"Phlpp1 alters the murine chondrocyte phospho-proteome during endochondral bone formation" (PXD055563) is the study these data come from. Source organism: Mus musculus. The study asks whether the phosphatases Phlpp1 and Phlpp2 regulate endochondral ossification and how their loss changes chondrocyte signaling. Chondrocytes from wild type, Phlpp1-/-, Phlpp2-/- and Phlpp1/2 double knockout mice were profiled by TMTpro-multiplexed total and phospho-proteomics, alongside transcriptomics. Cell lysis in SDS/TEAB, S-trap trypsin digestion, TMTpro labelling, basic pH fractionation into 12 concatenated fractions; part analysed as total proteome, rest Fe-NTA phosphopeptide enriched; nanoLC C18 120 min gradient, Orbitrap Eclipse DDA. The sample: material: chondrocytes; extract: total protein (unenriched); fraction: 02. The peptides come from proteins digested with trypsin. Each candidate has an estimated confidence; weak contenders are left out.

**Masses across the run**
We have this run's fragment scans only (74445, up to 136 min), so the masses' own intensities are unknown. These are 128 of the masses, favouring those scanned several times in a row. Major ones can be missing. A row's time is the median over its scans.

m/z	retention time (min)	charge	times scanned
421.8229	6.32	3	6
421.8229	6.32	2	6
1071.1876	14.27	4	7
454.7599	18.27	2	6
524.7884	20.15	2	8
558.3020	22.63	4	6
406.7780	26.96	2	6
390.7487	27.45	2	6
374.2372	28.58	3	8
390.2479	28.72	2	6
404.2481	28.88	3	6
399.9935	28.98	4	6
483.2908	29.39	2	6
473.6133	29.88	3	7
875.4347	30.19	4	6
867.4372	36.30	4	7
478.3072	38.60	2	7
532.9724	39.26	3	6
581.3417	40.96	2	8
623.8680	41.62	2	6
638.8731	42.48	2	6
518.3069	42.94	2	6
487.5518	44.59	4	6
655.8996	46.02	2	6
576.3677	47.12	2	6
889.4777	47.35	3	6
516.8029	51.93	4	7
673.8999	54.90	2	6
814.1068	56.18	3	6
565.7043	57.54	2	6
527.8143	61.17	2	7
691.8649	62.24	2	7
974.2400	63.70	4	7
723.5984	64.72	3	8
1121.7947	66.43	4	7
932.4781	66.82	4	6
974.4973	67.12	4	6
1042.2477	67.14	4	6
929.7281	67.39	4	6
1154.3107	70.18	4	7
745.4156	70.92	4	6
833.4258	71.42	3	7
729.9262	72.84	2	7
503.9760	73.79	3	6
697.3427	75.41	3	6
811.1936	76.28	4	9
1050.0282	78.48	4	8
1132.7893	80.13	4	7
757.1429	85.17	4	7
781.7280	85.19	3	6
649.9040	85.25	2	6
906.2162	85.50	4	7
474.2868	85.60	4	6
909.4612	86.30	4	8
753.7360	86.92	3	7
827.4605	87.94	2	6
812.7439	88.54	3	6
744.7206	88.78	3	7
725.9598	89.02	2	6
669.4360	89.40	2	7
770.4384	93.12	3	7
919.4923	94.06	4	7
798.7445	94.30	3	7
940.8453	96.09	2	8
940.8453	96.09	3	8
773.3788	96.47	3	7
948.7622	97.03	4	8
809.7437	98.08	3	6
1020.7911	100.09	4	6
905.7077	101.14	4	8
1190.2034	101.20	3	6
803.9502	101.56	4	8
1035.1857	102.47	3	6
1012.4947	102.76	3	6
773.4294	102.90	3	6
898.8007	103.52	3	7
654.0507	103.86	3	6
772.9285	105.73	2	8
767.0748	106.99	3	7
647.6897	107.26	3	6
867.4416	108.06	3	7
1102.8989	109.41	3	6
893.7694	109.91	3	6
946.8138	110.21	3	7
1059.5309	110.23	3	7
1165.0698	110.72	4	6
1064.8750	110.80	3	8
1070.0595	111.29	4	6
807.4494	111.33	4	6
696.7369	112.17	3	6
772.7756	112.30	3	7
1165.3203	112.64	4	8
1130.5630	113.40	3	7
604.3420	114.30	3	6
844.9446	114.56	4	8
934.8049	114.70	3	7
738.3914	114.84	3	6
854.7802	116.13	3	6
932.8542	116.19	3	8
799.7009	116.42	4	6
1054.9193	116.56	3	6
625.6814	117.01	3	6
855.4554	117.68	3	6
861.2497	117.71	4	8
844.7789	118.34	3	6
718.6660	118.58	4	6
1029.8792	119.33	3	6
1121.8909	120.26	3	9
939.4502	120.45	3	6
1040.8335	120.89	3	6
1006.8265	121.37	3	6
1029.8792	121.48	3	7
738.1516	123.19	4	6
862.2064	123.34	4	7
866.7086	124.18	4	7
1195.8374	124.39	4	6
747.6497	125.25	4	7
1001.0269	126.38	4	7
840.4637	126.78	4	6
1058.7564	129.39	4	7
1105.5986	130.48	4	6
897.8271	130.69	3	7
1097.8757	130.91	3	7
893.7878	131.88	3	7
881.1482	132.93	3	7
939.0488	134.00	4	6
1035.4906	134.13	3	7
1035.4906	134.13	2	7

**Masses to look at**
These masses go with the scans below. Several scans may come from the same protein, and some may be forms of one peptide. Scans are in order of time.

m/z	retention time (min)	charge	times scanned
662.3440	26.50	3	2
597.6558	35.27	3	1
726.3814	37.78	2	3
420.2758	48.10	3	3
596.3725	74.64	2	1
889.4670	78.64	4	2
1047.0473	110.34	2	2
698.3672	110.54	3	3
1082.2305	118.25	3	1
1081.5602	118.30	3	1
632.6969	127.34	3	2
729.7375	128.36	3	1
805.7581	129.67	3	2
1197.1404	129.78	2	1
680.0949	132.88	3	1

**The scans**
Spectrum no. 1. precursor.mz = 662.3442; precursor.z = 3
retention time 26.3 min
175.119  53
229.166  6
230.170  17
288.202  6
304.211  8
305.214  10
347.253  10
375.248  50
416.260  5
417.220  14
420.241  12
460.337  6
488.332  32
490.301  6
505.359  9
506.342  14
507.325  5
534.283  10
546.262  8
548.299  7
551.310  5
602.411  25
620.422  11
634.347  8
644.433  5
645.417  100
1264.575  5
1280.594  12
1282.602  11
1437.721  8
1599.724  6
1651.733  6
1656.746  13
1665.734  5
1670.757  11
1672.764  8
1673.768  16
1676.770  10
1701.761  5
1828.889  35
Proposed peptide: (tmtpro)-GADSGGEK(tmtpro)EEGANR
ID confidence: 90%
Source protein: Protein PBDC1 (Pbdc1, Q9D0B6)
Peak identities: 175.119: y1 | 417.220: y4 | 305.214: intact tag | 1437.721: y11 | 546.262: y5 | 548.299: b3

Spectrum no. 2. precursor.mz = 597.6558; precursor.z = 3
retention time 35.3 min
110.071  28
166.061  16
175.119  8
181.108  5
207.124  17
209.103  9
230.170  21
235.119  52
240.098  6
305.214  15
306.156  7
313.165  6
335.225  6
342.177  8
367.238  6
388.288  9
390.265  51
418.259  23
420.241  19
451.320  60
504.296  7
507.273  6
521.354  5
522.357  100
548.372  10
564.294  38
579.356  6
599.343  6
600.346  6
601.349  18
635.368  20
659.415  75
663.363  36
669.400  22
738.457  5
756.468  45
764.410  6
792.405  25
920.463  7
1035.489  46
Proposed peptide: (tmtpro)-DSGVEQDPHAK(tmtpro)
ID confidence: 99%
Source protein: Thioredoxin domain-containing protein 5 (Txndc5, Q91W90)
Peak identities: 522.357: y2 | 659.415: y3 | 451.320: y1 | 235.119: int. PH | 1035.489: b7 | 756.468: y4 | 564.294: b3 | 663.363: b4 | 110.071: imm. H | 792.405: b5 | 635.368: a4 | 420.241: b1 | 207.124: int. PH-28 | 305.214: intact tag | 209.103: int. HA | 920.463: b6 | 306.156: int. PHA | 507.273: b2 | 764.410: a5 | 181.108: int. HA-28 | 738.457: y4-18

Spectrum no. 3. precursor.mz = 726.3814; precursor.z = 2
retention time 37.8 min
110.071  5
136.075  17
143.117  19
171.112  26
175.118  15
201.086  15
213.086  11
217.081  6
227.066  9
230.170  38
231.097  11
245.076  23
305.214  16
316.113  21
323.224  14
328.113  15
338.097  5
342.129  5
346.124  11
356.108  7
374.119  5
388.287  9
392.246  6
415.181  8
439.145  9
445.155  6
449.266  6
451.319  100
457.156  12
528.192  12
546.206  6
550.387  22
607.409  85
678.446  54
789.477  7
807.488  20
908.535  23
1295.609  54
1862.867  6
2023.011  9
Proposed peptide: VAEDETEAGVK(tmtpro)
ID confidence: 99%
Source protein: Amino acid transporter heavy chain SLC3A2 (Slc3a2, P10852)
Peak identities: 451.319: y1 | 607.409: y3 | 678.446: y4 | 171.112: b2 | 245.076: int. ED | 908.535: y6 | 550.387: y2 | 316.113: int. AED | 807.488: y5 | 143.117: a2 | 305.214: intact tag | 201.086: int. AE | 328.113: int. DET-18 | 346.124: int. DET | 231.097: int. ET | 213.086: int. ET-18 | 227.066: int. ED-18 | 415.181: b4 | 789.477: y5-18 | 356.108: int. EDE-18 | 217.081: int. ED-28 | 445.155: int. AEDE | 374.119: int. EDE

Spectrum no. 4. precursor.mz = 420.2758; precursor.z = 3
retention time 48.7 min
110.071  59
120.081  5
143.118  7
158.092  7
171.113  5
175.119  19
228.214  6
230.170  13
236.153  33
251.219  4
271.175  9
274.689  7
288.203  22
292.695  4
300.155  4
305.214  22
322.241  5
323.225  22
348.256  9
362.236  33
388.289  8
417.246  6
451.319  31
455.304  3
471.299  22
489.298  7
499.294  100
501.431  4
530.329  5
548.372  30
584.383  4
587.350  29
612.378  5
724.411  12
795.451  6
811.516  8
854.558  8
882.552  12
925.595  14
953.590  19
Proposed peptide: not identified

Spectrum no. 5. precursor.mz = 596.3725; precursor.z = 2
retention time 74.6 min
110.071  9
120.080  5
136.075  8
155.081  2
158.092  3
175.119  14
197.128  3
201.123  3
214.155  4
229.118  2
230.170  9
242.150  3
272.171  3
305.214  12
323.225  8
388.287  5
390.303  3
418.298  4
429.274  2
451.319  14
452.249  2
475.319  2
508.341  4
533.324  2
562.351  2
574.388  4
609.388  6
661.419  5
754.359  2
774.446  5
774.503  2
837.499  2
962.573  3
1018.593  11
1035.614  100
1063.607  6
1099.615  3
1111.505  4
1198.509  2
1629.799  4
Proposed peptide: (tmtpro)-LGVSLTAAR
ID confidence: 90%
Source protein: Elongator complex protein 6 (Elp6, Q8BK75)
Peak identities: 175.119: y1 | 305.214: intact tag | 774.446: y8 | 661.419: b4 | 418.298: b1 | 574.388: b3 | 158.092: y1-17 | 390.303: a1 | 475.319: b2 | 774.503: b5

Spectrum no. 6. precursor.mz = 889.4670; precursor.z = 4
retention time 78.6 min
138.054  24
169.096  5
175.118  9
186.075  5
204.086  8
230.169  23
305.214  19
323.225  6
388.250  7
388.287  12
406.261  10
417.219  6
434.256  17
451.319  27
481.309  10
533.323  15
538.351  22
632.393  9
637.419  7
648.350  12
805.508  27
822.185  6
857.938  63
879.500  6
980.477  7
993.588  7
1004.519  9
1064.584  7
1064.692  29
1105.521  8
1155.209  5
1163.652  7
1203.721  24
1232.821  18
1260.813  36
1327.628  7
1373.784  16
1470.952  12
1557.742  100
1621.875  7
Proposed peptide: (tmtpro)-DVELNELEPEK(tmtpro)QPM(ox)NAADGAAAGEK(tmtpro)
ID confidence: 60%
Source protein: Amino acid transporter heavy chain SLC3A2 (Slc3a2, P10852), if the peptide is right
Peak identities: 451.319: y1 | 305.214: intact tag | 648.350: b3 | 1004.519: b6

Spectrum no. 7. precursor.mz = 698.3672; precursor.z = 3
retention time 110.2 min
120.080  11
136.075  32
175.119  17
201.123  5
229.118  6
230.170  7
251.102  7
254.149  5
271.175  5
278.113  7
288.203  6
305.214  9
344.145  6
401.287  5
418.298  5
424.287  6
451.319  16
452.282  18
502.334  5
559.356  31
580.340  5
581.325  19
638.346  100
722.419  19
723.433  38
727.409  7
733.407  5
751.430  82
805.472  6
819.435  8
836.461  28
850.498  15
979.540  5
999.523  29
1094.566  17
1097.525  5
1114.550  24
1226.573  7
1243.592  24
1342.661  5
Proposed peptide: (tmtpro)-FEGIVEDYNYGTLLR
ID confidence: 99%
Source protein: Protein PBDC1 (Pbdc1, Q9D0B6)
Peak identities: 638.346: b3 | 751.430: b4 | 723.433: a4 | 136.075: imm. Y | 559.356: y5 | 999.523: y8 | 836.461: y7 | 1114.550: y9 | 1243.592: y10 | 722.419: y6 | 581.325: b2 | 452.282: b1 | 175.119: y1 | 1094.566: b7 | 850.498: b5 | 120.080: imm. F | 305.214: intact tag | 819.435: y7-17 | 1226.573: y10-17 | 278.113: int. YN | 344.145: int. VED | 229.118: int. VE | 288.203: y2 | 424.287: a1 | 502.334: y4 | 271.175: y2-17 | 201.123: int. VE-28 | 1342.661: y11 | 979.540: b6 | 401.287: y3 | 1097.525: y9-17

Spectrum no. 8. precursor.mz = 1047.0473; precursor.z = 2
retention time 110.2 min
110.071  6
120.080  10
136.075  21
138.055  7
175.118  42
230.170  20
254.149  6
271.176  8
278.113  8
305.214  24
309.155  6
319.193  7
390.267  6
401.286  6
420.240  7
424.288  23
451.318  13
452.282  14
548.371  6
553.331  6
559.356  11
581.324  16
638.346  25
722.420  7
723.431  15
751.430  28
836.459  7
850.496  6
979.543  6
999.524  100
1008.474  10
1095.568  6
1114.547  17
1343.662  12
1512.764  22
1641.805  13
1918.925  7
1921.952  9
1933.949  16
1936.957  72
Same neutral mass as scan 7, in a different charge state and at about the same time. The peaks in common include scan 7's b6, y1, y3, y5, y6, y7, y8 and y9.
Proposed peptide: (tmtpro)-FEGIVEDYNYGTLLR
ID confidence: 99%
Source protein: Protein PBDC1 (Pbdc1, Q9D0B6)
Peak identities: 999.524: y8 | 175.118: y1 | 751.430: b4 | 638.346: b3 | 305.214: intact tag | 424.288: a1 | 1512.764: y13 | 136.075: imm. Y | 1114.547: y9 | 581.324: b2 | 723.431: a4 | 452.282: b1 | 1641.805: y14 | 559.356: y5 | 120.080: imm. F | 278.113: int. YN | 271.176: y2-17 | 722.420: y6 | 836.459: y7 | 979.543: b6 | 850.496: b5 | 401.286: y3 | 553.331: a2

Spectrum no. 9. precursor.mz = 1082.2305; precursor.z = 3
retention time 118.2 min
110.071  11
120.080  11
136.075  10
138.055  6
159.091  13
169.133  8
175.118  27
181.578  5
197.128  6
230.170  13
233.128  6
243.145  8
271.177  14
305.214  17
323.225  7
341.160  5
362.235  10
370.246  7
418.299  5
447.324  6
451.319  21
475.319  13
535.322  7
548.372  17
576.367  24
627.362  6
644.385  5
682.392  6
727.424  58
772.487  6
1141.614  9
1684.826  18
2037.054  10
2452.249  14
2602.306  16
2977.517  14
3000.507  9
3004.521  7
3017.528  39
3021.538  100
Proposed peptide: (tmtpro)-GLTPVFGPYTRPTESELWDM(ox)WAVIR isolated at M+3
ID confidence: 65%
Competing matches: (tmtpro)-GLTPVFGPYTRPTESELW(ox)DMWAVIR isolated at M+3 (15%)
Source protein: Mesoderm-specific transcript protein (Mest, Q07646), if the peptide is right
Peak identities for the leading candidate: 727.424: y6-64 | 175.118: y1 | 576.367: b3 | 1684.826: y14-64 | 305.214: intact tag | 548.372: a3 | 2602.306: y22-64 | 271.177: y2-17 | 159.091: imm. W | 475.319: b2 | 120.080: imm. F | 136.075: imm. Y | 362.235: b1 | 2037.054: b16 | 1141.614: y9-64 | 370.246: y3-17 | 447.324: a2 | 772.487: b5 | 627.362: y5-17 | 644.385: y5

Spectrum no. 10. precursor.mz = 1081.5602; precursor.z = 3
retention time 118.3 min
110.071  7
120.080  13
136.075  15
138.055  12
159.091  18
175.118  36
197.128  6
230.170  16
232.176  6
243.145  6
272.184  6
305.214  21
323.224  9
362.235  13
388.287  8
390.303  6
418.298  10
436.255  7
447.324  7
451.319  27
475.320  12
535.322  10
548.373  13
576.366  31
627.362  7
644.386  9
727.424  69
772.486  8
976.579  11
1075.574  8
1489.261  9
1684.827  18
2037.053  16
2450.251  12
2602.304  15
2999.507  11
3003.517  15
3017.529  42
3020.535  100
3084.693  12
Proposed peptide: (tmtpro)-GLTPVFGPYTRPTESELWDM(ox)WAVIR isolated at M+1
ID confidence: 70%
Competing matches: (tmtpro)-GLTPVFGPYTRPTESELW(ox)DMWAVIR isolated at M+1 (20%)
Source protein: Mesoderm-specific transcript protein (Mest, Q07646)
Peak identities for the leading candidate: 727.424: y6-64 | 175.118: y1 | 576.366: b3 | 305.214: intact tag | 159.091: imm. W | 1684.827: y14-64 | 2037.053: b16 | 2602.304: y22-64 | 136.075: imm. Y | 548.373: a3 | 120.080: imm. F | 362.235: b1 | 475.320: b2 | 976.579: b7 | 644.386: y5 | 772.486: b5 | 1075.574: b17^2+ | 627.362: y5-17 | 447.324: a2

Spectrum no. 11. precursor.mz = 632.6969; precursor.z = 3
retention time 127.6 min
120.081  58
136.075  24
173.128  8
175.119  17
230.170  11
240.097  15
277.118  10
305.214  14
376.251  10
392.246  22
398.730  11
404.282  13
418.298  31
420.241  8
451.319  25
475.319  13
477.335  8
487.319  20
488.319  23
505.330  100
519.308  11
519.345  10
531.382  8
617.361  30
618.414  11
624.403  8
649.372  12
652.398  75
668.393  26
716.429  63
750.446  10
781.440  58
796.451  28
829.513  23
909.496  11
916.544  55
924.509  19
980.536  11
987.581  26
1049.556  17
Proposed peptide: (tmtpro)-SIFEQASIVESLLR
ID confidence: 99%
Source protein: Mesoderm-specific transcript protein (Mest, Q07646)
Peak identities: 505.330: b2 | 652.398: b3 | 716.429: y6 | 120.081: imm. F | 781.440: b4 | 916.544: y8 | 617.361: y5 | 987.581: y9 | 488.319: y4 | 829.513: y7 | 392.246: b1 | 487.319: b2-18 | 175.119: y1 | 1049.556: b7-18 | 305.214: intact tag | 909.496: b5 | 980.536: b6 | 277.118: int. FE | 624.403: a3 | 477.335: a2

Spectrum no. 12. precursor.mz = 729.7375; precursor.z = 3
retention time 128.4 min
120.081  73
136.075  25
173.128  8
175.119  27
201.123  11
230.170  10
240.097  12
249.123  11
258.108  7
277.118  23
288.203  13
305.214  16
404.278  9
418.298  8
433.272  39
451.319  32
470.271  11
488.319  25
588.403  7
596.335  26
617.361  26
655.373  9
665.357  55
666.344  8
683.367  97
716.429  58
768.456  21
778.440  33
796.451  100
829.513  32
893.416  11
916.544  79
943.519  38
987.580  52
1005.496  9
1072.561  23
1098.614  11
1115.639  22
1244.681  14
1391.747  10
Compared with scan 11, this peptide measures about 291.12 Da heavier. The peaks in common include that scan's y1, y4, y5, y6, y7, y8 and y9. Shifted by that mass: that scan's b1 to 683.367 (b3 here), b2 to 796.451 (b4 here), b3 to 943.519 (b5 here), b4 to 1072.561 (b6 here).
Proposed peptide: (tmtpro)-QYSIFEQASIVESLLR
ID confidence: 99%
Source protein: Mesoderm-specific transcript protein (Mest, Q07646)
Peak identities: 796.451: b4 | 683.367: b3 | 916.544: y8 | 120.081: imm. F | 716.429: y6 | 665.357: b3-18 | 987.580: y9 | 433.272: b1 | 943.519: b5 | 778.440: b4-18 | 829.513: y7 | 175.119: y1 | 596.335: b2 | 617.361: y5 | 488.319: y4 | 136.075: imm. Y | 1072.561: b6 | 277.118: int. FE | 1115.639: y10 | 768.456: a4 | 305.214: intact tag | 1244.681: y11 | 288.203: y2 | 240.097: int. EQ-18 | 1098.614: y10-17 | 201.123: int. SI | 249.123: int. FE-28 | 1391.747: y12 | 655.373: a3 | 666.344: b3-17 | 173.128: int. SI-28 | 258.108: int. EQ

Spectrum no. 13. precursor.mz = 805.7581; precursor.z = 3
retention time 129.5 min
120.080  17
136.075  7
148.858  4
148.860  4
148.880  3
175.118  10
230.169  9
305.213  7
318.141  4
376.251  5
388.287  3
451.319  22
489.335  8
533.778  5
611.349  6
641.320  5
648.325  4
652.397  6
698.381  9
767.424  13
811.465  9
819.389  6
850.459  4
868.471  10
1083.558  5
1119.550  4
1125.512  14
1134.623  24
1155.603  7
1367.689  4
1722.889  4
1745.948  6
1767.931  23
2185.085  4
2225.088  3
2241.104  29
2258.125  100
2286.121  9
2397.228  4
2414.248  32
Proposed peptide: (tmtpro)-NNDGNLVIDSLLQYINQR, carrying a sodium ion in place of a proton (+21.982 Da) at an undetermined site
ID confidence: 40%
Source protein: Mesoderm-specific transcript protein (Mest, Q07646), if the peptide is right
Peak identities: 1134.623: y9 | 1767.931: y15 | 175.118: y1 | 136.075: imm. Y | 305.213: intact tag | 819.389: b5 | 648.325: b3 | 1722.889: b13 | 1367.689: y11-17

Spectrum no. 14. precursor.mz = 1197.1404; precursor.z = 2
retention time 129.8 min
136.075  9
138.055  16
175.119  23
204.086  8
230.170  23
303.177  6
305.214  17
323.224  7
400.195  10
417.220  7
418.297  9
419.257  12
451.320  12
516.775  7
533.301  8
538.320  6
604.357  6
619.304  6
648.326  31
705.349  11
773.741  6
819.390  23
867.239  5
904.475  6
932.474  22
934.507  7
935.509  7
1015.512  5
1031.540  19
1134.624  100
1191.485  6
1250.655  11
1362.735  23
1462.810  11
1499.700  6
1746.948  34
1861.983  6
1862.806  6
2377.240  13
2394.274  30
Proposed peptide: (tmtpro)-NNDGNLVIDSLLQYINQR
ID confidence: 99%
Source protein: Mesoderm-specific transcript protein (Mest, Q07646)
Peak identities: 1134.624: y9 | 648.326: b3 | 175.119: y1 | 819.390: b5 | 1362.735: y11 | 932.474: b6 | 1031.540: b7 | 305.214: intact tag | 419.257: b1 | 705.349: b4 | 400.195: y3-17 | 136.075: imm. Y | 533.301: b2 | 417.220: y3 | 935.509: y7 13C | 934.507: y7 | 904.475: a6 | 303.177: y2

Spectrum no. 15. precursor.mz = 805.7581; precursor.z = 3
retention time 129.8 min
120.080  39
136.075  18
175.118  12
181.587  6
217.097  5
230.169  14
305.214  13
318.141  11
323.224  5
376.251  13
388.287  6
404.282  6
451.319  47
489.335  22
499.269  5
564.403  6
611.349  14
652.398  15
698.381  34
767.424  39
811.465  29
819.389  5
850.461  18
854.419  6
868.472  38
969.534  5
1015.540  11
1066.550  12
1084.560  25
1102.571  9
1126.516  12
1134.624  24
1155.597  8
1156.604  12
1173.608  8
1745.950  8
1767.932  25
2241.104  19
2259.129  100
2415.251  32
Proposed peptide: (tmtpro)-NNDGNLVIDSLLQYINQR with a sodium ion in place of a proton (+21.982 Da); the site is not settled
ID confidence: 35%
Source protein: Mesoderm-specific transcript protein (Mest, Q07646), if the peptide is right
Peak identities: 2415.251: p | 1767.932: y15 | 1134.624: y9 | 136.075: imm. Y | 305.214: intact tag | 175.118: y1 | 819.389: b5

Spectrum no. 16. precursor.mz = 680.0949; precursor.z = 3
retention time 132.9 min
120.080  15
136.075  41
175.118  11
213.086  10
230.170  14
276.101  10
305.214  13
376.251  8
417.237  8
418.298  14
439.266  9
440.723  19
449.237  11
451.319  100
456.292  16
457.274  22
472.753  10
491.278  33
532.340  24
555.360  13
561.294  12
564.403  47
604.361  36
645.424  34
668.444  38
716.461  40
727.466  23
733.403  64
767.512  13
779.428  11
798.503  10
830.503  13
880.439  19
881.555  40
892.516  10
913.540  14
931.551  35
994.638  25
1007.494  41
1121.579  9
Proposed peptide: (tmtpro)-LNLANTLINVIVPLAR
ID confidence: 99%
Source protein: Chondroitin sulfate N-acetylgalactosaminyltransferase 1 (Csgalnact1, Q8BJQ9)
Peak identities: 716.461: b4 | 881.555: y8 | 668.444: y6 | 931.551: b6 | 645.424: b3 | 994.638: y9 | 532.340: b2 | 456.292: y4 | 913.540: b6-18 | 418.298: b1 | 830.503: b5 | 555.360: y5 | 767.512: y7 | 305.214: intact tag | 175.118: y1 | 439.266: y4-17

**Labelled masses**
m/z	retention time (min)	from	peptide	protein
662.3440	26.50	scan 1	(tmtpro)-GADSGGEK(tmtpro)EEGANR	Pbdc1
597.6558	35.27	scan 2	(tmtpro)-DSGVEQDPHAK(tmtpro)	Txndc5
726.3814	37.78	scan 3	VAEDETEAGVK(tmtpro)	Slc3a2
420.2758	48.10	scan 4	not assigned	-
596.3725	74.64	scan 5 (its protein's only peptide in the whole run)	(tmtpro)-LGVSLTAAR	Elp6 (rests on one peptide)
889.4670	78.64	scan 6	(tmtpro)-DVELNELEPEK(tmtpro)QPM(ox)NAADGAAAGEK(tmtpro) (uncertain)	Slc3a2, if the peptide is right
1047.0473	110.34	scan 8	(tmtpro)-FEGIVEDYNYGTLLR	Pbdc1
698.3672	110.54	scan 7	(tmtpro)-FEGIVEDYNYGTLLR	Pbdc1
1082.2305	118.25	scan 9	(tmtpro)-GLTPVFGPYTRPTESELWDM(ox)WAVIR isolated at M+3 (uncertain)	Mest, if the peptide is right
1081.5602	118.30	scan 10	(tmtpro)-GLTPVFGPYTRPTESELWDM(ox)WAVIR isolated at M+1 (site uncertain)	Mest
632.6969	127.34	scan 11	(tmtpro)-SIFEQASIVESLLR	Mest
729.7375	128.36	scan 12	(tmtpro)-QYSIFEQASIVESLLR	Mest
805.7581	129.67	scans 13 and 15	(tmtpro)-NNDGNLVIDSLLQYINQR with a sodium ion in place of a proton (+21.982 Da); the site is not settled (only a guess)	Mest, if the peptide is right
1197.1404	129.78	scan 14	(tmtpro)-NNDGNLVIDSLLQYINQR	Mest
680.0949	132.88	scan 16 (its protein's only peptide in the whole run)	(tmtpro)-LNLANTLINVIVPLAR	Csgalnact1 (rests on one peptide)

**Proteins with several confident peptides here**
- Scans 1, 7 and 8: 2 peptides of Protein PBDC1 (Pbdc1, Q9D0B6). These scans cover residues 108-122 and 181-194 of its 198 residues.
- Scans 10, 11, 12 and 14: 4 peptides of Mesoderm-specific transcript protein (Mest, Q07646). These scans cover residues 117-132 and 216-258 of its 335 residues. Scans 9, 13 and 15 may belong here too.